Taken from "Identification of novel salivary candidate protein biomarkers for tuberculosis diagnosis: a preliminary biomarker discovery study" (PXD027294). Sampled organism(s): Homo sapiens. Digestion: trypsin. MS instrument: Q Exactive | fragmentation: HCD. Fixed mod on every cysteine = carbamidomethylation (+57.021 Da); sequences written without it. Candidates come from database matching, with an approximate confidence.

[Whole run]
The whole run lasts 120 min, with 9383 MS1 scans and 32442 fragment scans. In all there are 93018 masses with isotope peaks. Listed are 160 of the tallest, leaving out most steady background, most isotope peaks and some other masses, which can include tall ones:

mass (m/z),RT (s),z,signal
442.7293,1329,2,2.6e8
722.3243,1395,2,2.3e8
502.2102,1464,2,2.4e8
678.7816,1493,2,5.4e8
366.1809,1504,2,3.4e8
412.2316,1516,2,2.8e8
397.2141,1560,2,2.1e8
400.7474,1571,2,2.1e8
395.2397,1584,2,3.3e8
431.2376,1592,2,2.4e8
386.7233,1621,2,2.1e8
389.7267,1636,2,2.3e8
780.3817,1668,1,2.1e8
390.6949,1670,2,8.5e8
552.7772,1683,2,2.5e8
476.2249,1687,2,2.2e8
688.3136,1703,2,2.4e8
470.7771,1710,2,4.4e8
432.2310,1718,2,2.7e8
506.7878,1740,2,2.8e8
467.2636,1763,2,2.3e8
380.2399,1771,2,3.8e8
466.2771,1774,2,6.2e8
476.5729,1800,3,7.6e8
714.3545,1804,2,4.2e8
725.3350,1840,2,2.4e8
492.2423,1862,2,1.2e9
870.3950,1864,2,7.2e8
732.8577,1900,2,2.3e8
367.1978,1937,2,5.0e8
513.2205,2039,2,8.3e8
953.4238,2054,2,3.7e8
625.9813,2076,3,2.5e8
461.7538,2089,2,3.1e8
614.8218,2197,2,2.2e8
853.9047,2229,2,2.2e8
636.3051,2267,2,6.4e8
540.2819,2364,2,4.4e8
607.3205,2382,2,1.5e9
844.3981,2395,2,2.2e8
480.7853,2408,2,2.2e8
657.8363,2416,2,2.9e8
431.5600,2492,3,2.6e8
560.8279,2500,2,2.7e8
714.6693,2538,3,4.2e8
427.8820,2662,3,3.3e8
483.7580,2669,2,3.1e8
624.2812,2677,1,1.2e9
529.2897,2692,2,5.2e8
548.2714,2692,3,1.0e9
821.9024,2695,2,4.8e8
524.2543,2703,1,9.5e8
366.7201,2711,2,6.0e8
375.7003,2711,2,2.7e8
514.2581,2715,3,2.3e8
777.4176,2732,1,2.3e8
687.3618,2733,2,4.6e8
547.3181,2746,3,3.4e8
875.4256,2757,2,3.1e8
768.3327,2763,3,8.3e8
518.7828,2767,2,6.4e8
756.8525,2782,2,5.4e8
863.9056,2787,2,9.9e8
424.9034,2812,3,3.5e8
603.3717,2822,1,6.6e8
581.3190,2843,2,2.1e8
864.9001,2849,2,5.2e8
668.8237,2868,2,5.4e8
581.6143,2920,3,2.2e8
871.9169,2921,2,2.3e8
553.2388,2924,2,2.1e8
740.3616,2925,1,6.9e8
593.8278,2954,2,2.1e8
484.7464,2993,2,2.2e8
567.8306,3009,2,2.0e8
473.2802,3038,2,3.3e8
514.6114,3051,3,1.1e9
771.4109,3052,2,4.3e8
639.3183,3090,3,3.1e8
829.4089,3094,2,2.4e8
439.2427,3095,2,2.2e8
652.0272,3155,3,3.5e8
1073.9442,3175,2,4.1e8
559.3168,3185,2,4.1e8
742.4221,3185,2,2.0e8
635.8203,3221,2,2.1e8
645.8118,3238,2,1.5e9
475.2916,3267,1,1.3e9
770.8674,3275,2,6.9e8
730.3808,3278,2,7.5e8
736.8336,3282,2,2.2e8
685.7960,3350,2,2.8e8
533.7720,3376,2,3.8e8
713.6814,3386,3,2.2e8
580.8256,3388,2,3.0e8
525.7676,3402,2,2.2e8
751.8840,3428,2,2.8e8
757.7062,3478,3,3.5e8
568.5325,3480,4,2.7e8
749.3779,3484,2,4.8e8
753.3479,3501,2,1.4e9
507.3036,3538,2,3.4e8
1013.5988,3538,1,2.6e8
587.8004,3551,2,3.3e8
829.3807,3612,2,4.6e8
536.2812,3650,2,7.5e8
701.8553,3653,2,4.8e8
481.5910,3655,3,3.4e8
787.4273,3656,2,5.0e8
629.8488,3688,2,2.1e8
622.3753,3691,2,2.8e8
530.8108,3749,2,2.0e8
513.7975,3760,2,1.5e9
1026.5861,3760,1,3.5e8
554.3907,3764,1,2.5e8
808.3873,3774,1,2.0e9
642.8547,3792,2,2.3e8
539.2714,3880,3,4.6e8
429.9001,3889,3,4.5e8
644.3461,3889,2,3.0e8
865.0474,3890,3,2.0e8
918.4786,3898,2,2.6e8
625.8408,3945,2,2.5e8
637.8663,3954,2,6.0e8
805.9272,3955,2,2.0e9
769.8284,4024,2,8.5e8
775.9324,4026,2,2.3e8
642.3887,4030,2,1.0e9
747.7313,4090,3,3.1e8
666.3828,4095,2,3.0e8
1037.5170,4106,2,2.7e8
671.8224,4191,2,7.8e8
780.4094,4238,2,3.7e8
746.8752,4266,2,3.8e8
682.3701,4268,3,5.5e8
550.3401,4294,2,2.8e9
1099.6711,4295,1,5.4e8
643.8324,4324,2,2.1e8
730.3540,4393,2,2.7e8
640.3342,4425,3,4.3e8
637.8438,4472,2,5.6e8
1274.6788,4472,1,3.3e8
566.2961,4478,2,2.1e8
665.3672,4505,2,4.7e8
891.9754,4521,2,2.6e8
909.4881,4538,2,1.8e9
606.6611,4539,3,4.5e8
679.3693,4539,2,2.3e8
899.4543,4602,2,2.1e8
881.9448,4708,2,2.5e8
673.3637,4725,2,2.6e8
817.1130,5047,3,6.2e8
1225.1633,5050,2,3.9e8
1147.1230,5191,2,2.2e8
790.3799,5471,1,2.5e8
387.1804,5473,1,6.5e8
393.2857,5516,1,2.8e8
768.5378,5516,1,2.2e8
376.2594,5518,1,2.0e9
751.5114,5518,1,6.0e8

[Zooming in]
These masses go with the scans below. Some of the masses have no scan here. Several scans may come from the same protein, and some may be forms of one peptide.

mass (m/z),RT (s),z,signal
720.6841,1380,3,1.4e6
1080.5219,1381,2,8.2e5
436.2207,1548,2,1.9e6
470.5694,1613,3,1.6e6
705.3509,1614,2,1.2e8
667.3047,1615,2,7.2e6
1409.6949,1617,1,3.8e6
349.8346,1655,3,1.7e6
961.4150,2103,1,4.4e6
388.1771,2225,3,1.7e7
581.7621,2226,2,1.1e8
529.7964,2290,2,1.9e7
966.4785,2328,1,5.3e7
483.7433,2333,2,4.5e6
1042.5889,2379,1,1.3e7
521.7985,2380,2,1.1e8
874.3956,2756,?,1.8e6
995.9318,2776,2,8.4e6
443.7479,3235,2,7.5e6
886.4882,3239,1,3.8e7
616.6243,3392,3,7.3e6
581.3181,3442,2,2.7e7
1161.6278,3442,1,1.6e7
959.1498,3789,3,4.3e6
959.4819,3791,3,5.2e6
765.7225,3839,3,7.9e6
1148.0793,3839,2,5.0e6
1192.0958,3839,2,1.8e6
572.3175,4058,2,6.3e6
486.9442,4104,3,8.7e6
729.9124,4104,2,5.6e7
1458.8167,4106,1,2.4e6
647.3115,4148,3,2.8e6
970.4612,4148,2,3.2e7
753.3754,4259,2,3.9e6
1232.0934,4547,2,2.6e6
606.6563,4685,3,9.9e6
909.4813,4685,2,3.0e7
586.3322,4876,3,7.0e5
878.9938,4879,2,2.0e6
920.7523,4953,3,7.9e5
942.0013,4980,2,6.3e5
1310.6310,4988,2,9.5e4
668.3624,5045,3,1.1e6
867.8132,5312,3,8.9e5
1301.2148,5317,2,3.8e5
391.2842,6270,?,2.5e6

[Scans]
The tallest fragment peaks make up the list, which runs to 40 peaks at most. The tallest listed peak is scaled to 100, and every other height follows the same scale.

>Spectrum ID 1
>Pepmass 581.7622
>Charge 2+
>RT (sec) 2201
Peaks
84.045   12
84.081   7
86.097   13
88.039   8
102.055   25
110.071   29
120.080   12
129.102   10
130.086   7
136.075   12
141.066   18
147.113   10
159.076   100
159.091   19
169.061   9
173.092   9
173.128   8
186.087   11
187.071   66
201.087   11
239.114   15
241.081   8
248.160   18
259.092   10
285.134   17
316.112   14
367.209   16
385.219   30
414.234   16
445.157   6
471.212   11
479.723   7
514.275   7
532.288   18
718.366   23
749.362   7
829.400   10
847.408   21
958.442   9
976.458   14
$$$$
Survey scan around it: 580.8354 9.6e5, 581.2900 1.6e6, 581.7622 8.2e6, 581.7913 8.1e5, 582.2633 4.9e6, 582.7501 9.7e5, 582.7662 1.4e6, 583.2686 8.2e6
Peak assignments: 147.113 y1 | 248.160 y2 | 385.219 y3 | 532.288 y4 | 718.366 y5 | 847.408 y6 | 976.458 y7 | 187.071 b2 | 316.112 b3 | 445.157 b4 | 129.102 y1-H2O | 130.086 y1-NH3 | 367.209 y3-H2O | 514.275 y4-H2O | 829.400 y6-H2O | 958.442 y7-H2O | 479.723 y7-H2O++ | 169.061 b2-H2O | 88.039 a1 | 159.076 a2 | 173.092 int AE-CO | 201.087 int AE | 239.114 int HT | 241.081 int EE-H2O | 259.092 int EE | 285.134 int FH | 471.212 int WFH | 84.045 immonium E-H2O | 84.081 immonium K-NH3 | 102.055 immonium E | 110.071 immonium H | 120.080 immonium F | 159.091 immonium W
Top hit: DAEEWFHTK (prob. 0.99)
Protein: Keratin, type I cytoskeletal 13 (KRT13, P13646) (or a close relative), a common contaminant

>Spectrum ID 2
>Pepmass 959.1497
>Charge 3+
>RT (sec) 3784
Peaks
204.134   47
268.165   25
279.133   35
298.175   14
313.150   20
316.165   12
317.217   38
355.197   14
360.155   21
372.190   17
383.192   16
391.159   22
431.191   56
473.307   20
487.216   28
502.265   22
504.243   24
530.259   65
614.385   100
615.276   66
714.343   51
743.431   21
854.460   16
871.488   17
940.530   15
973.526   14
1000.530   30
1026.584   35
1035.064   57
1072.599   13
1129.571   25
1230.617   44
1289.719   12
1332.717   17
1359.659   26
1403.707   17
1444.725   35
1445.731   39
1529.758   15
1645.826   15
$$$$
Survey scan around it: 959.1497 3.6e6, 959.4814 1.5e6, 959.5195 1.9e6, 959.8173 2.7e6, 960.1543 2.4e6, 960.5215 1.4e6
Peak assignments: 204.134 y2 | 317.217 y3 | 614.385 y6 | 743.431 y7 | 871.488 y8 | 1000.530 y9 | 1129.571 y10 | 1230.617 y11 | 1359.659 y12 | 1529.758 y14 | 940.530 b9 | 1403.707 b14 | 1645.826 b16 | 854.460 y8-NH3 | 298.175 int PSI | 313.150 int PNT | 316.165 int PFA
Top hit: LKPNTPFAATSSMGLETEEQEPSIIGK (prob. 0.90)
Protein: Protein-glutamine gamma-glutamyltransferase E (TGM3, Q08188)

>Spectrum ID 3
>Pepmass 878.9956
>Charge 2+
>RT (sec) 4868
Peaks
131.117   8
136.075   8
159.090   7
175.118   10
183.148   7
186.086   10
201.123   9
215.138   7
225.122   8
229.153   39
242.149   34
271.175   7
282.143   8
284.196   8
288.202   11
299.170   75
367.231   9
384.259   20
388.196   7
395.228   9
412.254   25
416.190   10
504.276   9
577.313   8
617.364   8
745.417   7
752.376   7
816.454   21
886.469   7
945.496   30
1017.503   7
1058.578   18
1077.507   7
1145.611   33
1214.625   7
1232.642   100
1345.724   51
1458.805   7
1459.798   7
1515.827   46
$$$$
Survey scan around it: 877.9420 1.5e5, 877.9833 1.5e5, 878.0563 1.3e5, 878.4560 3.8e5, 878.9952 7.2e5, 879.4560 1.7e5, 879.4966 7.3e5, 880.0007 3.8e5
Peak assignments: 175.118 y1 | 288.202 y2 | 504.276 y4 | 617.364 y5 | 745.417 y6 | 816.454 y7 | 945.496 y8 | 1058.578 y9 | 1145.611 y10 | 1232.642 y11 | 1345.724 y12 | 1458.805 y13 | 1515.827 y14 | 242.149 b2 | 299.170 b3 | 412.254 b4 | 1214.625 y11-H2O | 225.122 b2-NH3 | 282.143 b3-NH3 | 395.228 b4-NH3 | 271.175 a3 | 384.259 a4 | 186.086 int QG | 201.123 int IS | 284.196 int GLI | 1459.798 y13 iso1
Top hit: IQGLISSIEAQLSELR (prob. 0.99)
Protein: Keratin, type I cytoskeletal 13 (KRT13, P13646) (or a close relative), a common contaminant

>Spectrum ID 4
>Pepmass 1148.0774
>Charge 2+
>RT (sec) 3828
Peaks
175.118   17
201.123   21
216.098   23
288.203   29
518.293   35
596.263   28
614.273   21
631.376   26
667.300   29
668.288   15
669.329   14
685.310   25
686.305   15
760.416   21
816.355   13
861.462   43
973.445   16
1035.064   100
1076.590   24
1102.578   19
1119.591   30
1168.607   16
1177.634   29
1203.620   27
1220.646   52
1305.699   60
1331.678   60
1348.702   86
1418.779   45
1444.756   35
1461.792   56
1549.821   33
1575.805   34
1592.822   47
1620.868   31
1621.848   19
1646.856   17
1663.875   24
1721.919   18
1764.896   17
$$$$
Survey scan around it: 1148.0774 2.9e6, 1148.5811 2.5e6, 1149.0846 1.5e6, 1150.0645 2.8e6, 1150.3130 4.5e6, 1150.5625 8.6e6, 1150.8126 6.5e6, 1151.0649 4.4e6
Peak assignments: 175.118 y1 | 288.203 y2 | 518.293 y4 | 631.376 y5 | 760.416 y6 | 861.462 y7 | 1119.591 y9 | 1220.646 y10 | 1348.702 y11 | 1461.792 y12 | 1592.822 y13 | 1663.875 y14 | 1764.896 y15 | 1102.578 y9-NH3 | 1203.620 y10-NH3 | 1331.678 y11-NH3 | 1444.756 y12-NH3 | 1575.805 y13-NH3 | 1646.856 y14-NH3 | 614.273 b6-H2O | 685.310 b7-H2O | 686.305 b7-NH3 | 816.355 b8-H2O | 201.123 a2 | 216.098 int TN
Top hit: EVSTNTAMIQTSK[+43.0058]TEITELR (prob. 0.85)
Protein: Keratin, type I cytoskeletal 13 (KRT13, P13646) (or a close relative), a common contaminant

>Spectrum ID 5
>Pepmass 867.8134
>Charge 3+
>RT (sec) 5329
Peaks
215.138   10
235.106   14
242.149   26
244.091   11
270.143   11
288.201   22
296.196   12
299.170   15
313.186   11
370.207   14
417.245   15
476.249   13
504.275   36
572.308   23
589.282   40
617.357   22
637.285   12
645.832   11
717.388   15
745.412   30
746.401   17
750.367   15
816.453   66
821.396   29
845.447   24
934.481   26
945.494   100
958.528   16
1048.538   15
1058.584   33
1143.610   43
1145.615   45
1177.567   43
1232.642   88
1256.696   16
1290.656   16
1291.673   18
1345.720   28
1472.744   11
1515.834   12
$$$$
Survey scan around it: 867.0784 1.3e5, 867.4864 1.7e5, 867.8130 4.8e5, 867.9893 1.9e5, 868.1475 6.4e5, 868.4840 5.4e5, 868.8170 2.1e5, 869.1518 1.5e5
Compared with scan 3, the neutral mass is about 844.44 Da heavier. The peaks in common include that scan's y6, y7, y8, y9, y10, y11, y12 and y14. Moved by the same mass: scan 3's b3 to 1143.610 (b10 here), b4 to 1256.696 (b11 here).
Peak assignments: 288.201 y2 | 417.245 y3 | 504.275 y4 | 617.357 y5 | 745.412 y6 | 816.453 y7 | 945.494 y8 | 1058.584 y9 | 1145.615 y10 | 1232.642 y11 | 1345.720 y12 | 1515.834 y14 | 235.106 b2 | 476.249 b4 | 717.388 b6 | 845.447 b7 | 958.528 b8 | 1143.610 b10 | 1256.696 b11 | 572.308 b5-NH3 | 242.149 int LQ | 299.170 int IQG | 313.186 int ALQ | 370.207 int QLQ
Top hit: YALQLQQIQGLISSIEAQLSELR (prob. 0.99)
Protein: Keratin, type I cytoskeletal 13 (KRT13, P13646) (or a close relative), a common contaminant

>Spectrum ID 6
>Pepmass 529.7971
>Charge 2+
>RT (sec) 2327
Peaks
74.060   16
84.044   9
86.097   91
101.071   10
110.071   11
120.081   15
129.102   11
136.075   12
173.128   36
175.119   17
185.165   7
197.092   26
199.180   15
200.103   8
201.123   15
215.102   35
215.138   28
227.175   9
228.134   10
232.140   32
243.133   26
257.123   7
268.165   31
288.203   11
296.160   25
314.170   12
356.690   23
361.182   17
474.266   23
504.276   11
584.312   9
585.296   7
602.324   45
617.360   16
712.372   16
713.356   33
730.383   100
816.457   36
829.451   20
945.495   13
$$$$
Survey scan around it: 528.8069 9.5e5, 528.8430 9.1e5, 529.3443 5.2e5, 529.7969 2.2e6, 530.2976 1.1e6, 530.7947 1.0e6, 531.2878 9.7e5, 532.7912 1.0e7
Peak assignments: 175.119 y1 | 288.203 y2 | 504.276 y4 | 617.360 y5 | 816.457 y7 | 945.495 y8 | 243.133 b2 | 314.170 b3 | 296.160 b3-H2O | 215.138 a2 | 84.044 immonium E-H2O | 86.097 immonium L/I | 101.071 immonium Q
Top hit: LEAQLSELR (prob. 0.50); IEAQLSELR (prob. 0.50)
Leucine and isoleucine cannot be told apart here.
Protein: Keratin, type I cytoskeletal 13 (KRT13, P13646) (or a close relative), a common contaminant

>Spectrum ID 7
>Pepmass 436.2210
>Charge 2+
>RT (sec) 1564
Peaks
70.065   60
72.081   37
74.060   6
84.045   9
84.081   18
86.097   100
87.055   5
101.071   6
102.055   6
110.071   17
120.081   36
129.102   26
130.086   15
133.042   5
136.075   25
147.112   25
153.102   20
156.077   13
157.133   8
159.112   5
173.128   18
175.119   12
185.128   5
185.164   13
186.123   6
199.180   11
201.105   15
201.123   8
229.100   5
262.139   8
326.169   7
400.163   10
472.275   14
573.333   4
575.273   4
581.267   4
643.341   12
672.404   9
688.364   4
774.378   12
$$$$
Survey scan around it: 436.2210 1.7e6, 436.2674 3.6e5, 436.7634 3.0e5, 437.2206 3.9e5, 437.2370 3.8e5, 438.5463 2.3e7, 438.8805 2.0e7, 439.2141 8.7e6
Peak assignments: 147.112 y1 | 262.139 y2 | 472.275 y4 | 643.341 y6 | 774.378 y7 | 229.100 b2 | 400.163 b4 | 129.102 y1-H2O | 130.086 y1-NH3 | 201.105 a2 | 326.169 int PLD | 70.065 immonium P | 84.081 immonium K-NH3 | 86.097 immonium L/I | 87.055 immonium N
Top hit: PMGNPLDK (prob. 0.98)
Protein: Protein-glutamine gamma-glutamyltransferase E (TGM3, Q08188)

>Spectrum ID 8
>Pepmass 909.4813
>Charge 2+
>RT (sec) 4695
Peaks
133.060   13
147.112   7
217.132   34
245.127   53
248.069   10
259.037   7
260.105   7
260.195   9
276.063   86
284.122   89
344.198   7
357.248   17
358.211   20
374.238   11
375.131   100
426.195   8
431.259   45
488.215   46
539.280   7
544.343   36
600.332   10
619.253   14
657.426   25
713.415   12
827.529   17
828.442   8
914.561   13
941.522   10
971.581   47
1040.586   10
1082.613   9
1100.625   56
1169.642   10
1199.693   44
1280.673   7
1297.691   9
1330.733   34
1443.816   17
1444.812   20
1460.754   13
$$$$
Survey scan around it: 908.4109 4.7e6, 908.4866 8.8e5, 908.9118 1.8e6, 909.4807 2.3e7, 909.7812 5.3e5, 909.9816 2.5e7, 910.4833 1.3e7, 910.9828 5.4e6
Peak assignments: 147.112 y1 | 260.195 y2 | 374.238 y3 | 431.259 y4 | 544.343 y5 | 657.426 y6 | 827.529 y8 | 914.561 y9 | 971.581 y10 | 1100.625 y11 | 1199.693 y12 | 1330.733 y13 | 1443.816 y14 | 276.063 b2 | 375.131 b3 | 488.215 b4 | 619.253 b5 | 1082.613 y11-H2O | 248.069 a2 | 260.105 int CV | 344.198 int VLM | 1444.812 y14 iso1
Top hit: DCVLMVEGSGLLLGNLK (prob. 0.99)
Protein: Protein-glutamine gamma-glutamyltransferase E (TGM3, Q08188)

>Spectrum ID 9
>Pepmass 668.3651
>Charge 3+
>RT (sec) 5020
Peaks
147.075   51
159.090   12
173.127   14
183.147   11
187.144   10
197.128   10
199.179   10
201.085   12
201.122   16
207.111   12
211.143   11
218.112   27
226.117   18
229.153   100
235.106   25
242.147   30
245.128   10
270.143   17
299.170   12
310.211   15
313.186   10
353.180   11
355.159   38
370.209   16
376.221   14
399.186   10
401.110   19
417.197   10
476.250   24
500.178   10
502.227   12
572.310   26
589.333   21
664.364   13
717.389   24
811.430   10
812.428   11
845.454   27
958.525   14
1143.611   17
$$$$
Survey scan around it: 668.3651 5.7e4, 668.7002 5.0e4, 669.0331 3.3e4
Against scan 5, this peptide measures about 598.34 Da lighter. The peaks in common include that scan's b2, b4, b6, b7, b8 and b10. Shifted by that mass: scan 5's y7 to 218.112 (y2 here).
Peak assignments: 147.075 y1 | 218.112 y2 | 235.106 b2 | 476.250 b4 | 589.333 b5 | 717.389 b6 | 845.454 b7 | 958.525 b8 | 1143.611 b10 | 201.085 y2-NH3 | 572.310 b5-NH3 | 207.111 a2 | 299.170 int IQG | 313.186 int ALQ | 370.209 int QLQ | 417.197 int SSIE
Top hit: YALQLQQIQGLISSIEAQ (prob. 0.99)
Protein: Keratin, type I cytoskeletal 13 (KRT13, P13646) (or a close relative), a common contaminant

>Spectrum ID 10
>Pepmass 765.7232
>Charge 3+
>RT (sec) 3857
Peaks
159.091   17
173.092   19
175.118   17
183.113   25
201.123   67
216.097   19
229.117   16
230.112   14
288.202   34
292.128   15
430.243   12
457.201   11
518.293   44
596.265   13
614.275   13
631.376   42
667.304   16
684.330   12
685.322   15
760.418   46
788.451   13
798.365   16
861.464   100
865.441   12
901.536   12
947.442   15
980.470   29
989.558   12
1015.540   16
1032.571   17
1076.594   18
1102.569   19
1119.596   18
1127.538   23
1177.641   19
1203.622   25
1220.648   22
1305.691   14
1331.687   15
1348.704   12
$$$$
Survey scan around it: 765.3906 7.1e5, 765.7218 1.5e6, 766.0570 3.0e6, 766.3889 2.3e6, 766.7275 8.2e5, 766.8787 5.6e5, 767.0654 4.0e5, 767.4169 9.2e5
Same neutral mass as scan 4, in a different charge state and at about the same time. Shared peaks include that scan's y2, y4, y5, y6, y7, y9, y10 and y11.
Peak assignments: 175.118 y1 | 288.202 y2 | 518.293 y4 | 631.376 y5 | 760.418 y6 | 861.464 y7 | 1032.571 y8 | 1119.596 y9 | 1220.648 y10 | 1348.704 y11 | 229.117 b2 | 947.442 b9 | 1015.540 y8-NH3 | 1102.569 y9-NH3 | 1203.622 y10-NH3 | 1331.687 y11-NH3 | 614.275 b6-H2O | 201.123 a2 | 173.092 int TA | 216.097 int TN | 230.112 int QT
Top hit: EVSTNTAMIQTSK[+43.0058]TEITELR (prob. 0.90)
Protein: Keratin, type I cytoskeletal 13 (KRT13, P13646) (or a close relative), a common contaminant

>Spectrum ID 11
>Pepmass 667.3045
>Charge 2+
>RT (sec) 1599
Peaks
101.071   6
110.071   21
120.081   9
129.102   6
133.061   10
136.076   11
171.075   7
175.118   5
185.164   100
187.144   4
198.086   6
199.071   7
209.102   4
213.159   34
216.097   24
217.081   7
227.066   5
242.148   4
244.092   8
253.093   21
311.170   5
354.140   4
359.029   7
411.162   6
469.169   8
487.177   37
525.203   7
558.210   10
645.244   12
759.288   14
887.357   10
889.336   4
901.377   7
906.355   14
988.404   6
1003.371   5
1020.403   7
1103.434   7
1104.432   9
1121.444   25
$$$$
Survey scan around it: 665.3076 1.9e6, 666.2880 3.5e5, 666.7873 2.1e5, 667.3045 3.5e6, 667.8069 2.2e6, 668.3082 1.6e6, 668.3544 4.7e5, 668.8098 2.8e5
Peak assignments: 487.177 y4 | 558.210 y5 | 645.244 y6 | 759.288 y7 | 906.355 y8 | 1020.403 y9 | 1121.444 y10 | 213.159 b2 | 217.081 y2-H2O | 469.169 y4-H2O | 889.336 y8-NH3 | 1003.371 y9-NH3 | 1103.434 y10-H2O | 185.164 a2 | 198.086 int TN-H2O | 209.102 int AH | 216.097 int TN | 253.093 int HD | 354.140 int HDT | 411.162 int SAHD | 110.071 immonium H | 120.081 immonium F | 1104.432 y10-H2O iso1
Top hit: VITNFNSAHDTD (prob. 0.99)
Protein: Protein-glutamine gamma-glutamyltransferase E (TGM3, Q08188)

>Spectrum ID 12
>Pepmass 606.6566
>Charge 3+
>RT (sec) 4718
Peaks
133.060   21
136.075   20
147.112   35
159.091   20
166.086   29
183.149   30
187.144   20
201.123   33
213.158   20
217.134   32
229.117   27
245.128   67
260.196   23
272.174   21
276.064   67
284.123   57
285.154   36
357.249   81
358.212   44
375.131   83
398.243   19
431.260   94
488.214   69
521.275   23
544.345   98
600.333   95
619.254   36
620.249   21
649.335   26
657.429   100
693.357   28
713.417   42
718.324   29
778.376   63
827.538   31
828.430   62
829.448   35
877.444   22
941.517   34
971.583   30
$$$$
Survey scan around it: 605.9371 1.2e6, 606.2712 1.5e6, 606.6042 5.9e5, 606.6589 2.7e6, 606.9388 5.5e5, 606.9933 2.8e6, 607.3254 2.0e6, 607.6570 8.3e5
The same neutral mass as scan 8, at another charge and at about the same time. Recurring here: that scan's b5, y1, y2, y4, y5, y6, y8 and y10.
Peak assignments: 147.112 y1 | 260.196 y2 | 431.260 y4 | 544.345 y5 | 657.429 y6 | 827.538 y8 | 971.583 y10 | 276.064 b2 | 375.131 b3 | 488.214 b4 | 619.254 b5 | 718.324 b6 | 713.417 y14-H2O++ | 201.123 int VE-CO | 213.158 int VL | 229.117 int VE | 285.154 int LGN
Top hit: DCVLMVEGSGLLLGNLK (prob. 0.99)
Protein: Protein-glutamine gamma-glutamyltransferase E (TGM3, Q08188)

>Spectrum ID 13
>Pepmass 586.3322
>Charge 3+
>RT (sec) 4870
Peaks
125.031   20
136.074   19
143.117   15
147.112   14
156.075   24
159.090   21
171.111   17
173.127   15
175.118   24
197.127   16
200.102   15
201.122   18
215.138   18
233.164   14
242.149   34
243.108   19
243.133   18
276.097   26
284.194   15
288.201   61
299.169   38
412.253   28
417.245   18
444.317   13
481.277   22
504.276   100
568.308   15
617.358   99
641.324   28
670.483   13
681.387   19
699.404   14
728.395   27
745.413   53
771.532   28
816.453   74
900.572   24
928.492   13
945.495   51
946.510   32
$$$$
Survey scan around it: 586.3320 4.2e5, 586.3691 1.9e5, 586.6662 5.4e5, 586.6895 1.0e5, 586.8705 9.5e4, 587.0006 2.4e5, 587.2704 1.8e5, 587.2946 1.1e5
Same neutral mass as scan 3, in a different charge state and at about the same time. Recurring here: scan 3's b4, y1, y2, y4, y5, y6, y7 and y8.
Peak assignments: 175.118 y1 | 288.201 y2 | 417.245 y3 | 504.276 y4 | 617.358 y5 | 745.413 y6 | 816.453 y7 | 945.495 y8 | 242.149 b2 | 299.169 b3 | 412.253 b4 | 699.404 b7 | 728.395 y6-NH3 | 681.387 b7-H2O | 143.117 int GL-CO | 171.111 int GL | 173.127 int IS-CO | 200.102 int AQ | 201.122 int IS | 215.138 int IE-CO | 243.133 int IE | 284.194 int GLI
Top hit: IQGLISSIEAQLSELR (prob. 0.99)
Protein: Keratin, type I cytoskeletal 13 (KRT13, P13646) (or a close relative), a common contaminant

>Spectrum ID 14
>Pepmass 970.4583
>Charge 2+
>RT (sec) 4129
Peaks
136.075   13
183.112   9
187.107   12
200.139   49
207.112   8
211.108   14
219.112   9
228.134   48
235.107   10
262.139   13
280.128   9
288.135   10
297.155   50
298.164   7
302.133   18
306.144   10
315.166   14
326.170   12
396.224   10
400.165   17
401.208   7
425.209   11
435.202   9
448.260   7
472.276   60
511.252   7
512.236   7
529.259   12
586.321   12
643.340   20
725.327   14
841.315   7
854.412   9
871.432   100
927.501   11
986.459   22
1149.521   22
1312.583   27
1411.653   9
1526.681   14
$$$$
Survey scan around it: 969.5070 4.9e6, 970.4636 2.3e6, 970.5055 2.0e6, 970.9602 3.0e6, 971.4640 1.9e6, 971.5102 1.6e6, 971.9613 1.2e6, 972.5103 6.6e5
Against scan 7, the neutral mass is about 1068.47 Da heavier. Shared peaks include that scan's y2, y4 and y6.
Peak assignments: 262.139 y2 | 472.276 y4 | 586.321 y5 | 643.340 y6 | 871.432 y8 | 986.459 y9 | 1149.521 y10 | 1312.583 y11 | 1411.653 y12 | 1526.681 y13 | 228.134 b2 | 315.166 b3 | 529.259 b5 | 854.412 y8-NH3 | 211.108 b2-NH3 | 297.155 b3-H2O | 396.224 b4-H2O | 511.252 b5-H2O | 512.236 b5-NH3 | 200.139 a2 | 187.107 int SV | 302.133 int SVD | 326.170 int PLD | 400.165 int PMGN | 136.075 immonium Y
Top hit: NLSVDVYYDPMGNPLDK (prob. 0.99)
Protein: Protein-glutamine gamma-glutamyltransferase E (TGM3, Q08188)

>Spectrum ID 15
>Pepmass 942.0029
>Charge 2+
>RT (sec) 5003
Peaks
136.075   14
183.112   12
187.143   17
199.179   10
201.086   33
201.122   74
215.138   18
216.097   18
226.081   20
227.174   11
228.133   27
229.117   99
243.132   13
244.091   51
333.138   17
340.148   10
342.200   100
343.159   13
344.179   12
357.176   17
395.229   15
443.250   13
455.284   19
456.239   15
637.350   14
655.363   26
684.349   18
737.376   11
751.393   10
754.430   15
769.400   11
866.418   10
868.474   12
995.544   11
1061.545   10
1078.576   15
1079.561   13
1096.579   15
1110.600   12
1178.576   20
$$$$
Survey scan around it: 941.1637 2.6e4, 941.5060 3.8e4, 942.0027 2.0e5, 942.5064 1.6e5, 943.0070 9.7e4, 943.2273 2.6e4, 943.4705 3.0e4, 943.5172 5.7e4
Peak assignments: 333.138 y3 | 229.117 b2 | 342.200 b3 | 455.284 b4 | 684.349 b6 | 1096.579 b10 | 201.086 y2-H2O | 769.400 y7-H2O | 1078.576 b10-H2O | 1079.561 b10-NH3 | 201.122 a2 | 187.143 int TL-CO | 199.179 int II-CO | 215.138 int TL | 216.097 int NE-CO | 226.081 int NE-H2O | 227.174 int II | 228.133 int LN | 243.132 int LE | 244.091 int NE | 343.159 int LDN | 344.179 int TLE | 357.176 int LNE | 443.250 int TLEV | 456.239 int ILDN | 655.363 int PTLTLE
Top hit: DIILDNPTLTLEVLNEA (prob. 0.90)
Protein: Protein-glutamine gamma-glutamyltransferase E (TGM3, Q08188)

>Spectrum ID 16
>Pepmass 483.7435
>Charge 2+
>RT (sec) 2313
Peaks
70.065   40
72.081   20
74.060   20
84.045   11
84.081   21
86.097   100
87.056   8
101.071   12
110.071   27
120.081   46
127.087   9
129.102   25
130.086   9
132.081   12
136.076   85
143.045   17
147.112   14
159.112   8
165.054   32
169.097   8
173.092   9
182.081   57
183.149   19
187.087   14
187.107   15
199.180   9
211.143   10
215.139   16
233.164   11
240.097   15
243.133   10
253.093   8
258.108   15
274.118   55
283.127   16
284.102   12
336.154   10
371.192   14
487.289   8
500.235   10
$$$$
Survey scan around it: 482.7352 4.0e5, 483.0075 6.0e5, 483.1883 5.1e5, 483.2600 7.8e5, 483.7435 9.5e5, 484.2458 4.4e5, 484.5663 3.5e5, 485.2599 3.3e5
Peak assignments: 182.081 y1 | 283.127 y2 | 243.133 b2 | 371.192 b3 | 500.235 b4 | 336.154 y3-H2O | 215.139 a2 | 74.060 immonium T | 84.045 immonium E-H2O | 86.097 immonium L/I | 101.071 immonium Q | 136.076 immonium Y
Top hit: LEQEIATY (prob. 0.98)
Protein: Keratin, type I cytoskeletal 13 (KRT13, P13646) (or a close relative), a common contaminant

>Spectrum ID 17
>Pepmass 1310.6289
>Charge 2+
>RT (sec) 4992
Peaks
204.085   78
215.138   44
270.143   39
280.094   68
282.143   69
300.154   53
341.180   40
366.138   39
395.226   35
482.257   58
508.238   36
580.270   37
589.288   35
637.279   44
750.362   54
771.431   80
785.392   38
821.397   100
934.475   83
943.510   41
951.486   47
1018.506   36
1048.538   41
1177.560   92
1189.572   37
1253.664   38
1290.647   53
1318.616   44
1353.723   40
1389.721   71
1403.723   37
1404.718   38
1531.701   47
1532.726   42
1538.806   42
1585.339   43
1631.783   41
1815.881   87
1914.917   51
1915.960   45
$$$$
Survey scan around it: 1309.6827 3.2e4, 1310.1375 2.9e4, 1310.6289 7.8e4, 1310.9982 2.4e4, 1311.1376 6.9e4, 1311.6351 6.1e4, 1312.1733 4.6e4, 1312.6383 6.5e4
Peak assignments: 771.431 y7 | 943.510 y9 | 1189.572 y11 | 1318.616 y12 | 1532.726 y14 | 1631.783 y15 | 1915.960 y18
Top hit: EFSNQVVGQVN[+0.9840]VEMDATPGIDLTR (prob. 0.65); EFSN[+0.9840]QVVGQVNVEMDATPGIDLTR (prob. 0.15); EFSNQ[+0.9840]VVGQVNVEMDATPGIDLTR (prob. 0.05)
The doubt is over which residue is modified.
Protein: Keratin, type I cytoskeletal 13 (KRT13, P13646) (or a close relative), a common contaminant

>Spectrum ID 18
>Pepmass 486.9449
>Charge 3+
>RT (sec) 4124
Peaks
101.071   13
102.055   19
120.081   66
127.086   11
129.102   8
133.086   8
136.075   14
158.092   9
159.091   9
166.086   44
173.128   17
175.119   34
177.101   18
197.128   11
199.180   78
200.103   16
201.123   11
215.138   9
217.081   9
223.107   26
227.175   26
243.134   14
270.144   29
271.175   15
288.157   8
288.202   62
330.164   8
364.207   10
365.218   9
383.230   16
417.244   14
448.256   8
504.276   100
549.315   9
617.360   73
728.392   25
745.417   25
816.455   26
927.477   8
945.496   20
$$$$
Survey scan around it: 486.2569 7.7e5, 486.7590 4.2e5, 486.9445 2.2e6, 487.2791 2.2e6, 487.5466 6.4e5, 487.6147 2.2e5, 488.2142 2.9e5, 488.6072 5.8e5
Against scan 13, this peptide measures about 298.16 Da lighter. Shared peaks include scan 13's y1, y2, y3, y4, y5, y6, y7 and y8.
Peak assignments: 175.119 y1 | 288.202 y2 | 417.244 y3 | 504.276 y4 | 617.360 y5 | 745.417 y6 | 816.455 y7 | 945.496 y8 | 227.175 b2 | 158.092 y1-NH3 | 271.175 y2-NH3 | 728.392 y6-NH3 | 364.207 y6-H2O++ | 383.230 b4-H2O | 199.180 a2 | 173.128 int IS-CO | 200.103 int AQ | 201.123 int IS | 215.138 int IE-CO | 217.081 int SE | 243.134 int IE | 270.144 int ISS-H2O | 288.157 int ISS | 330.164 int SIE | 101.071 immonium Q | 102.055 immonium E
Top hit: LISSIEAQLSELR (prob. 0.99)
Protein: Keratin, type I cytoskeletal 13 (KRT13, P13646) (or a close relative), a common contaminant

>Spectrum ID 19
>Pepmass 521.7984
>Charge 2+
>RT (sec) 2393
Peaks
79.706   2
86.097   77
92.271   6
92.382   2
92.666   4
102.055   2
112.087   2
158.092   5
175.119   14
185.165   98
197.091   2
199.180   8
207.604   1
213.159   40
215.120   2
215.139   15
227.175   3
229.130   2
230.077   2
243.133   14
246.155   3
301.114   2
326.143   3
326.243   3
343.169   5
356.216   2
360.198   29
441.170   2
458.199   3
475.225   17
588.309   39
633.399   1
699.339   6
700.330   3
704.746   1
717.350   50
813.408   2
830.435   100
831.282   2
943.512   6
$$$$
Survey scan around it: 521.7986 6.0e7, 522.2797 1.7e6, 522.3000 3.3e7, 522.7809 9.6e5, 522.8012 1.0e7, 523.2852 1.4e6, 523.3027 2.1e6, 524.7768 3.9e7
Peak assignments: 175.119 y1 | 246.155 y2 | 360.198 y3 | 475.225 y4 | 588.309 y5 | 717.350 y6 | 830.435 y7 | 943.512 y8 | 213.159 b2 | 326.243 b3 | 158.092 y1-NH3 | 229.130 y2-NH3 | 343.169 y3-NH3 | 458.199 y4-NH3 | 699.339 y6-H2O | 700.330 y6-NH3 | 813.408 y7-NH3 | 185.165 a2 | 199.180 int IL-CO | 215.139 int LE-CO | 227.175 int IL | 230.077 int DN | 243.133 int LE | 301.114 int DNA | 356.216 int ILE | 86.097 immonium L/I | 102.055 immonium E | 112.087 immonium R-NH3
Top hit: VILEIDNAR (prob. 0.99)
Protein: Keratin, type I cytoskeletal 13 (KRT13, P13646) (or a close relative), a common contaminant

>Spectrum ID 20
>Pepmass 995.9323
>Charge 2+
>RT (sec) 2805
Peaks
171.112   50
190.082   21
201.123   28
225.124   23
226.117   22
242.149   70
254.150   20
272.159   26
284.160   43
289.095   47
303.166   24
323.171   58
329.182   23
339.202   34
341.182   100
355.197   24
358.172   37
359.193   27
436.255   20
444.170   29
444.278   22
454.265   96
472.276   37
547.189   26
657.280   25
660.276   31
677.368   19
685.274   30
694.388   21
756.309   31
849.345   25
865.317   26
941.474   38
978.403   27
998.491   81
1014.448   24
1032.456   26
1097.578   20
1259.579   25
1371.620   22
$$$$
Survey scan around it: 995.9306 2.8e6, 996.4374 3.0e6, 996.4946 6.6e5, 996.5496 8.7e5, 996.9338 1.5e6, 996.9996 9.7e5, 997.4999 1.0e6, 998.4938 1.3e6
Peak assignments: 190.082 y3 | 303.166 y4 | 849.345 y10 | 242.149 b2 | 329.182 b3 | 660.276 y7-H2O | 225.124 b2-NH3
Top hit: LQSSSASYGGGFGGGSCQLGGG (prob. 0.60)
Protein: Keratin, type I cytoskeletal 13 (KRT13, P13646) (or a close relative), a common contaminant, if the peptide is right

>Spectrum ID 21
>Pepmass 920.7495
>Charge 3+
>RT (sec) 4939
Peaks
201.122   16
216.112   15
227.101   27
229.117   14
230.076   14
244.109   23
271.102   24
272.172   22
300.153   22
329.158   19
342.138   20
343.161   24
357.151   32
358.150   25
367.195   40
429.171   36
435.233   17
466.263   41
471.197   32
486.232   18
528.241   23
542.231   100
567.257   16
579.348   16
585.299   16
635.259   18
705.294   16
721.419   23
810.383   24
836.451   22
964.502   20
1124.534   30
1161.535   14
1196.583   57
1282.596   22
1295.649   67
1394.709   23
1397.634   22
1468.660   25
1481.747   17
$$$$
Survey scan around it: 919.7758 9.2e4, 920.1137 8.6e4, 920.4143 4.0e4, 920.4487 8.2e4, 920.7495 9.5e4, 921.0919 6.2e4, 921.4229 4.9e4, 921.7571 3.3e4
Peak assignments: 367.195 y3 | 466.263 y4 | 579.348 y5 | 721.419 y7 | 836.451 y8 | 964.502 y9 | 1124.534 y10 | 1282.596 y12 | 1397.634 y13 | 1468.660 y14 | 358.150 b3 | 1161.535 b10 | 343.161 int IDN
Top hit: [+43.0058]-AGWNAYIDNLMADGTCQDAAIVGYK (prob. 0.50)
Protein: Profilin-1 (PFN1, P07737), if the peptide is right

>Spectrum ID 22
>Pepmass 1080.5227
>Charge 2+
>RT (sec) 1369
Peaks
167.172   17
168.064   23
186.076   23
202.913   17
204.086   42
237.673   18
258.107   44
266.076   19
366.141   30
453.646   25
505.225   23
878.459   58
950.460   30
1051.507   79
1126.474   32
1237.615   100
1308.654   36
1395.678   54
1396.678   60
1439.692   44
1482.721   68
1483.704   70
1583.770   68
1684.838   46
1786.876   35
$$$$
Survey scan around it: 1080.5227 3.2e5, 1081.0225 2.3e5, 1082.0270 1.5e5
Peak assignments: 950.460 y9 | 1051.507 y10 | 1237.615 y12 | 1308.654 y13 | 1395.678 y14 | 1482.721 y15 | 1583.770 y16 | 1684.838 y17 | 258.107 b3-H2O | 1396.678 y14 iso1
Top hit: STSVTTTSSASVTTTSNASGR[+0.9840]R (prob. 0.85)
Protein: Keratin, type I cytoskeletal 13 (KRT13, P13646) (or a close relative), a common contaminant

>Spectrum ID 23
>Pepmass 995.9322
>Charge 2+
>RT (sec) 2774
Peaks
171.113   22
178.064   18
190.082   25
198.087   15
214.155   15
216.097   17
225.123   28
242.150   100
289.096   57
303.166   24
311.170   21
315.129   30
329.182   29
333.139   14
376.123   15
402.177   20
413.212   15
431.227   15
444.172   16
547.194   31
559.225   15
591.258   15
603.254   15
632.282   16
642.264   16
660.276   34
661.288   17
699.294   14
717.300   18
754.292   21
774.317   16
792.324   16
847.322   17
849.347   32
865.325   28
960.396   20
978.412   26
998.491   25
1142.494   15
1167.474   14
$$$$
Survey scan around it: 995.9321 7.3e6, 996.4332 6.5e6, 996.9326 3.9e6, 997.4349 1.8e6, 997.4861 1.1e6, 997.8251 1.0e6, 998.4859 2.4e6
Peak assignments: 190.082 y3 | 303.166 y4 | 431.227 y5 | 591.258 y6 | 792.324 y9 | 849.347 y10 | 1167.474 y14 | 242.150 b2 | 329.182 b3 | 1142.494 b12 | 660.276 y7-H2O | 717.300 y8-H2O | 774.317 y9-H2O | 225.123 b2-NH3 | 311.170 b3-H2O | 978.412 b11-NH3 | 214.155 a2 | 171.113 int LG | 198.087 int QS-H2O | 216.097 int QS | 289.096 int CQ | 333.139 int SSSA | 402.177 int CQL
Top hit: LQSSSASYGGGFGGGSCQLGGG (prob. 0.90)
Protein: Keratin, type I cytoskeletal 13 (KRT13, P13646) (or a close relative), a common contaminant

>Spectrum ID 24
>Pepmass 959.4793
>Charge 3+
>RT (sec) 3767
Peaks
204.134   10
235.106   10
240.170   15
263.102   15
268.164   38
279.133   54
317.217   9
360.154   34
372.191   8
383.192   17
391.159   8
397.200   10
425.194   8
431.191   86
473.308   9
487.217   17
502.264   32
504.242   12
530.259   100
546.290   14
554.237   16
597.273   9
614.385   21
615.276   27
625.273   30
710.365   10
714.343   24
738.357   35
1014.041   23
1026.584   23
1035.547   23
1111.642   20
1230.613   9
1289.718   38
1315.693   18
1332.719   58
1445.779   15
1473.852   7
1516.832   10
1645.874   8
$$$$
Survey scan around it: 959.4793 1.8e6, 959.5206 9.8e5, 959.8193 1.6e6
Peak assignments: 204.134 y2 | 317.217 y3 | 614.385 y6 | 1230.613 y11
Top hit: LKPN[+0.9840]TPFAATSSMGLETEEQEPSIIGK (prob. 0.40)
Protein: Protein-glutamine gamma-glutamyltransferase E (TGM3, Q08188), if the peptide is right

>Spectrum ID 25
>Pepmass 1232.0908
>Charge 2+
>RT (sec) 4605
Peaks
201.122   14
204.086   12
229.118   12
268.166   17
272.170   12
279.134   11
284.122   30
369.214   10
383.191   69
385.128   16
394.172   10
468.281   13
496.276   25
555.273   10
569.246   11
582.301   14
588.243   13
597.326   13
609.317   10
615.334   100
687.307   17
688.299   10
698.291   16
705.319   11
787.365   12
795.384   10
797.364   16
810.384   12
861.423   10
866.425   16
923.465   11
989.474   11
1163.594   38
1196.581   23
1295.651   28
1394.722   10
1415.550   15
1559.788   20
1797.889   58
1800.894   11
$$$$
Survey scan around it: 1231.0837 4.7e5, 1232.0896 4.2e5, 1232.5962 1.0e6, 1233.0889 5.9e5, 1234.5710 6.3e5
Peak assignments: 615.334 y6 | 705.319 b6 | 861.423 b8 | 989.474 b9 | 597.326 y6-H2O | 588.243 b5-H2O | 687.307 b6-H2O | 688.299 b6-NH3 | 787.365 b7-NH3 | 268.166 int PGI | 369.214 int TPGI | 383.191 int PGID | 496.276 int PGIDL
Top hit: EFSNQVVGQVNVEMDATPGIDLT (prob. 0.60)
Protein: Keratin, type I cytoskeletal 13 (KRT13, P13646) (or a close relative), a common contaminant, if the peptide is right

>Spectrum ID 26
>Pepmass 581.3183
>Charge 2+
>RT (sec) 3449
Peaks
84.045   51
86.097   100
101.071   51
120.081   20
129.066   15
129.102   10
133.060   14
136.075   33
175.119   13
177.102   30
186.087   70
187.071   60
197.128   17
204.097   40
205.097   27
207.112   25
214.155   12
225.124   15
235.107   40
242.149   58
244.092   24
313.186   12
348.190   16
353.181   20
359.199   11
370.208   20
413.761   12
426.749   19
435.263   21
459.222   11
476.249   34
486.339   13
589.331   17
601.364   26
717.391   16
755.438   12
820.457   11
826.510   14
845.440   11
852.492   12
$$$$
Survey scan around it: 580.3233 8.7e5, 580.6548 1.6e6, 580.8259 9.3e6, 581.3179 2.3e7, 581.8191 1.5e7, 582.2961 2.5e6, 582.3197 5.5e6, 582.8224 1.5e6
Relative to scan 9, the neutral mass is about 841.45 Da lighter. Shared peaks include scan 9's b2, b4, b5, b6 and b7.
Peak assignments: 204.097 y2 | 235.107 b2 | 348.190 b3 | 476.249 b4 | 589.331 b5 | 717.391 b6 | 845.440 b7 | 186.087 y2-H2O | 187.071 y2-NH3 | 459.222 b4-NH3 | 207.112 a2 | 313.186 int ALQ | 370.208 int QLQ | 84.045 immonium Q-NH3 | 86.097 immonium L/I | 101.071 immonium Q | 136.075 immonium Y
Top hit: YALQLQQIQG (prob. 0.99)
Protein: Keratin, type I cytoskeletal 13 (KRT13, P13646) (or a close relative), a common contaminant

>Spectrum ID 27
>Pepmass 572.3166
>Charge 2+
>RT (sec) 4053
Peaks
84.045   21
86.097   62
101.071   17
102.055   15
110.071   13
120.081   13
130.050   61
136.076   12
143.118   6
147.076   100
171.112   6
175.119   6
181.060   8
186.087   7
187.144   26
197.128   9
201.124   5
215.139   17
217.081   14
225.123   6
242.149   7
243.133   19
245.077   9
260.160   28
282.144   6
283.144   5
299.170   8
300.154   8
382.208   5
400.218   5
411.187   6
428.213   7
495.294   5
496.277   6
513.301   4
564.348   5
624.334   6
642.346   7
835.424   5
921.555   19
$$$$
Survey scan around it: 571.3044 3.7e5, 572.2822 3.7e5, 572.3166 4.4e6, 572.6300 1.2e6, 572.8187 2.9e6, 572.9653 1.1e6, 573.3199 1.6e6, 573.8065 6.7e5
Peak assignments: 147.076 y1 | 260.160 y2 | 215.139 b2 | 400.218 b4 | 513.301 b5 | 642.346 b6 | 130.050 y1-NH3 | 242.149 y2-H2O | 243.133 y2-NH3 | 197.128 b2-H2O | 382.208 b4-H2O | 495.294 b5-H2O | 496.277 b5-NH3 | 624.334 b6-H2O | 187.144 a2 | 143.118 int GL-CO | 171.112 int GL | 186.087 int QG | 282.144 int GLE-H2O | 299.170 int LQG | 300.154 int GLE | 428.213 int QGLE | 84.045 immonium E-H2O | 86.097 immonium L/I | 101.071 immonium Q | 102.055 immonium E
Top hit: TLQGLEIELQ (prob. 0.50); TIQGLEIELQ (prob. 0.50)
Leucine and isoleucine cannot be told apart here.
Protein: Keratin, type I cytoskeletal 13 (KRT13, P13646) (or a close relative), a common contaminant

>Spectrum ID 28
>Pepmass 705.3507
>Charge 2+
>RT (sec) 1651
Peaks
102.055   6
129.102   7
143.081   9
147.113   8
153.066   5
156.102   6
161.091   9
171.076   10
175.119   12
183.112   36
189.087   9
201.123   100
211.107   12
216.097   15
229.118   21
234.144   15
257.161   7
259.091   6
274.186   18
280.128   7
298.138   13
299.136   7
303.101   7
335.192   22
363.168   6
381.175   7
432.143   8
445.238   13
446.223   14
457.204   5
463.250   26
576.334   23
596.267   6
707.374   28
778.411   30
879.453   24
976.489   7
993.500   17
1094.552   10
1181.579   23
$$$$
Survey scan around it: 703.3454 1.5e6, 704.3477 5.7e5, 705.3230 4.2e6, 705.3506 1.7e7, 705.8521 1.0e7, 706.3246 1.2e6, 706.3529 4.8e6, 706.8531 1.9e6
Relative to scan 4, the neutral mass is about 885.45 Da lighter. Moved by the same mass: scan 4's y9 to 234.144 (y2 here), y10 to 335.192 (y3 here), y11 to 463.250 (y4 here), y12 to 576.334 (y5 here), y13 to 707.374 (y6 here).
Peak assignments: 147.113 y1 | 234.144 y2 | 335.192 y3 | 463.250 y4 | 576.334 y5 | 707.374 y6 | 778.411 y7 | 879.453 y8 | 993.500 y9 | 1094.552 y10 | 1181.579 y11 | 229.118 b2 | 129.102 y1-H2O | 445.238 y4-H2O | 446.223 y4-NH3 | 211.107 b2-H2O | 298.138 b3-H2O | 102.055 a1 | 201.123 a2 | 161.091 int ST-CO | 171.076 int ST-H2O | 189.087 int ST | 216.097 int TN
Top hit: EVSTNTAMIQTSK (prob. 0.99)
Protein: Keratin, type I cytoskeletal 13 (KRT13, P13646) (or a close relative), a common contaminant

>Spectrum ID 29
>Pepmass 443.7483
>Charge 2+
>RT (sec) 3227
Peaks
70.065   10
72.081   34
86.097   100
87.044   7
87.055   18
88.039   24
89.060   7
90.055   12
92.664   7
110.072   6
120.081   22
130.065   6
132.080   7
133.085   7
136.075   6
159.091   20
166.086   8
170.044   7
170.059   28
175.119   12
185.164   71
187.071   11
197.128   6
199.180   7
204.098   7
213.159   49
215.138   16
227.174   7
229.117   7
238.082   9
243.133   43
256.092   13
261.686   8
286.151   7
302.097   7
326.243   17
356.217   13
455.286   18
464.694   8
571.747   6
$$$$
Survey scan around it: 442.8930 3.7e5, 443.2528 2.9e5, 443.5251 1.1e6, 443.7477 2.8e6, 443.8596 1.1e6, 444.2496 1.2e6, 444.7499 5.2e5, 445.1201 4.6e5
Compared with scan 19, the neutral mass is about 156.10 Da lighter. The peaks in common include scan 19's b2 and b3. Shifted by that mass: that scan's y2 to 90.055 (y1 here), y3 to 204.098 (y2 here).
Peak assignments: 90.055 y1 | 204.098 y2 | 213.159 b2 | 326.243 b3 | 455.286 b4 | 187.071 y2-NH3 | 302.097 y3-NH3 | 185.164 a2 | 199.180 int IL-CO | 215.138 int LE-CO | 227.174 int IL | 229.117 int ID | 243.133 int LE | 356.217 int ILE | 72.081 immonium V | 86.097 immonium L/I | 87.055 immonium N | 88.039 immonium D
Top hit: VILEIDNA (prob. 0.98)
Protein: Keratin, type I cytoskeletal 13 (KRT13, P13646) (or a close relative), a common contaminant

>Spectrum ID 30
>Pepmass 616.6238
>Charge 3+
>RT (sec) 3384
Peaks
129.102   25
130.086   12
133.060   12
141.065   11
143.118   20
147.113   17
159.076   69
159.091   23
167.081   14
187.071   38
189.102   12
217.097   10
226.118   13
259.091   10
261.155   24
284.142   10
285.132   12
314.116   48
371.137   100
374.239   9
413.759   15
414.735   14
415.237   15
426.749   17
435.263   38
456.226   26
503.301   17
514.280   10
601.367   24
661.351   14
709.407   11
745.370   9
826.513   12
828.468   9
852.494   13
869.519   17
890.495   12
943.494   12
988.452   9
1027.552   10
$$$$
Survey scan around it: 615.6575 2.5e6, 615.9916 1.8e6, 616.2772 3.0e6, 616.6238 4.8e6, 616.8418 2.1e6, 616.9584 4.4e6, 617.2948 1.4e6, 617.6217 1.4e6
Peak assignments: none made
Top hit: unidentified

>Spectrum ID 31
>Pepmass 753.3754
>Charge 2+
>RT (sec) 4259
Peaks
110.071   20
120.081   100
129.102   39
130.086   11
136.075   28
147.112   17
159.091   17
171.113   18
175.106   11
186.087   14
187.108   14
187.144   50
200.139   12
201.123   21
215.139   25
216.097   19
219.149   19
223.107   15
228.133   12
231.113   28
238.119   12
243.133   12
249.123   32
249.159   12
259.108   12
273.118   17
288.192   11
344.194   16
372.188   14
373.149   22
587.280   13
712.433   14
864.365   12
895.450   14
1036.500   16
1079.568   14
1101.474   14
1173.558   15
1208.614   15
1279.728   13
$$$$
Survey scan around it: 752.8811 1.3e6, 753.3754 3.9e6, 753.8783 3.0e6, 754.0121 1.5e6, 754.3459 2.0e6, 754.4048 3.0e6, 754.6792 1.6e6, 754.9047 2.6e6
Peak assignments: 175.106 y2 | 288.192 y3 | 216.097 b2 | 273.118 b3 | 372.188 b4 | 864.365 b8 | 1101.474 b11-H2O | 344.194 a4 | 120.081 immonium F
Top hit: SQGVFQCGPASVIGV (prob. 0.90)
Protein: Protein-glutamine gamma-glutamyltransferase E (TGM3, Q08188)

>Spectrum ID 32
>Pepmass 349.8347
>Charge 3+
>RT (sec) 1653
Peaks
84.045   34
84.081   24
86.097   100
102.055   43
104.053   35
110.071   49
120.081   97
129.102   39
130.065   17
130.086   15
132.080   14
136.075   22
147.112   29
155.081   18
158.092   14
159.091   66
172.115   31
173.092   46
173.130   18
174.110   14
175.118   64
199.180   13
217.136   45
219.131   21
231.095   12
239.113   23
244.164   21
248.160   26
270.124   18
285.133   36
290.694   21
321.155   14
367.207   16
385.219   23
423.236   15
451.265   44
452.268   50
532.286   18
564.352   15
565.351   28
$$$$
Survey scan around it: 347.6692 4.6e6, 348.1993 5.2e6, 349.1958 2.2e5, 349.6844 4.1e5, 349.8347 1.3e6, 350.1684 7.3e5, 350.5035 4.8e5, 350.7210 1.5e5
Against scan 1, the neutral mass is about 115.03 Da lighter. Shared peaks include that scan's y1, y2, y3 and y4.
Peak assignments: 147.112 y1 | 248.160 y2 | 385.219 y3 | 532.286 y4 | 129.102 y1-H2O | 130.086 y1-NH3 | 367.207 y3-H2O | 173.092 a2 | 84.045 immonium E-H2O | 84.081 immonium K-NH3 | 102.055 immonium E | 110.071 immonium H | 120.081 immonium F | 159.091 immonium W
Top hit: AEEWFHTK (prob. 0.85)
Protein: Keratin, type I cytoskeletal 13 (KRT13, P13646) (or a close relative), a common contaminant

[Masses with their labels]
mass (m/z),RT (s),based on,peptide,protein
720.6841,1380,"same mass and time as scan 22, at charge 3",STSVTTTSSASVTTTSNASGR[+0.9840]R,"KRT13 (or a close relative), a contaminant"
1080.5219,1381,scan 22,STSVTTTSSASVTTTSNASGR[+0.9840]R,"KRT13 (or a close relative), a contaminant"
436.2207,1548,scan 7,PMGNPLDK,TGM3
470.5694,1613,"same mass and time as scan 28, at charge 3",EVSTNTAMIQTSK,"KRT13 (or a close relative), a contaminant"
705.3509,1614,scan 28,EVSTNTAMIQTSK,"KRT13 (or a close relative), a contaminant"
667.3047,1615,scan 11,VITNFNSAHDTD,TGM3
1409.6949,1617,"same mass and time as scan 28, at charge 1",EVSTNTAMIQTSK,"KRT13 (or a close relative), a contaminant"
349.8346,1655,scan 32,AEEWFHTK,"KRT13 (or a close relative), a contaminant"
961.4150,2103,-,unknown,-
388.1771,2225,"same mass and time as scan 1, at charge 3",DAEEWFHTK,"KRT13 (or a close relative), a contaminant"
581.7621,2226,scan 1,DAEEWFHTK,"KRT13 (or a close relative), a contaminant"
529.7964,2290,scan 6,LEAQLSELR (I or L uncertain),"KRT13 (or a close relative), a contaminant"
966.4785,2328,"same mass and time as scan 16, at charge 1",LEQEIATY,"KRT13 (or a close relative), a contaminant"
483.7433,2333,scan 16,LEQEIATY,"KRT13 (or a close relative), a contaminant"
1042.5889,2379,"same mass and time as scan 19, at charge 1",VILEIDNAR,"KRT13 (or a close relative), a contaminant"
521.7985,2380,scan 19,VILEIDNAR,"KRT13 (or a close relative), a contaminant"
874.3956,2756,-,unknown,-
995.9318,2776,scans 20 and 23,LQSSSASYGGGFGGGSCQLGGG,"KRT13 (or a close relative), a contaminant"
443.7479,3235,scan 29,VILEIDNA,"KRT13 (or a close relative), a contaminant"
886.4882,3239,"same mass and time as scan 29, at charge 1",VILEIDNA,"KRT13 (or a close relative), a contaminant"
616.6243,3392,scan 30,unknown,-
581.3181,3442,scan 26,YALQLQQIQG,"KRT13 (or a close relative), a contaminant"
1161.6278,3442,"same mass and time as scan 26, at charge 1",YALQLQQIQG,"KRT13 (or a close relative), a contaminant"
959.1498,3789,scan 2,LKPNTPFAATSSMGLETEEQEPSIIGK,TGM3
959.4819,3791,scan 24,LKPN[+0.9840]TPFAATSSMGLETEEQEPSIIGK (only a guess),"TGM3, if the peptide is right"
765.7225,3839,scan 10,EVSTNTAMIQTSK[+43.0058]TEITELR,"KRT13 (or a close relative), a contaminant"
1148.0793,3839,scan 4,EVSTNTAMIQTSK[+43.0058]TEITELR,"KRT13 (or a close relative), a contaminant"
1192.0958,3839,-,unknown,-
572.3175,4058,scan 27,TLQGLEIELQ (I or L uncertain),"KRT13 (or a close relative), a contaminant"
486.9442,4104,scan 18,LISSIEAQLSELR,"KRT13 (or a close relative), a contaminant"
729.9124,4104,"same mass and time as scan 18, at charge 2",LISSIEAQLSELR,"KRT13 (or a close relative), a contaminant"
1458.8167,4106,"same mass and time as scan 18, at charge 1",LISSIEAQLSELR,"KRT13 (or a close relative), a contaminant"
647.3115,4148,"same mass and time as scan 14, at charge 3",NLSVDVYYDPMGNPLDK,TGM3
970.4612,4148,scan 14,NLSVDVYYDPMGNPLDK,TGM3
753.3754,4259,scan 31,SQGVFQCGPASVIGV,TGM3
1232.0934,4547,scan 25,EFSNQVVGQVNVEMDATPGIDLT (uncertain),"KRT13 (or a close relative), a contaminant, if the peptide is right"
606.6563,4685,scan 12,DCVLMVEGSGLLLGNLK,TGM3
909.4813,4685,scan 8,DCVLMVEGSGLLLGNLK,TGM3
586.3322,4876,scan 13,IQGLISSIEAQLSELR,"KRT13 (or a close relative), a contaminant"
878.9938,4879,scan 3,IQGLISSIEAQLSELR,"KRT13 (or a close relative), a contaminant"
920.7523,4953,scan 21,[+43.0058]-AGWNAYIDNLMADGTCQDAAIVGYK (only a guess),"PFN1, if the peptide is right"
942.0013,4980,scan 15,DIILDNPTLTLEVLNEA,TGM3
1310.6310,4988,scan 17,EFSNQVVGQVN[+0.9840]VEMDATPGIDLTR (site uncertain),"KRT13 (or a close relative), a contaminant"
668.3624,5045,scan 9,YALQLQQIQGLISSIEAQ,"KRT13 (or a close relative), a contaminant"
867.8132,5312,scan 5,YALQLQQIQGLISSIEAQLSELR,"KRT13 (or a close relative), a contaminant"
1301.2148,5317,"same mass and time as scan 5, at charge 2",YALQLQQIQGLISSIEAQLSELR,"KRT13 (or a close relative), a contaminant"
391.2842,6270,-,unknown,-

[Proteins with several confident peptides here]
- Scans 1, 3, 4, 5, 6, 9, 10, 13, 16, 17, 18, 19, 22, 23, 26, 27, 28, 29 and 32: 17 peptides of Keratin, type I cytoskeletal 13 (KRT13, P13646), a common contaminant. These scans cover residues 5-26, 176-184, 249-272, 291-299, 306-325, 327-336, 356-378, 398-405 and 430-451 of its 458 residues. 5 of the peptides could also come from a close relative. Scans 20 and 25 may belong here too.
- Scans 2, 7, 8, 11, 12, 14, 15 and 31: 7 peptides of Protein-glutamine gamma-glutamyltransferase E (TGM3, Q08188). These scans cover residues 293-304, 306-322, 361-375, 460-486, 589-605 and 627-643 of its 693 residues. Scan 24 may belong here too.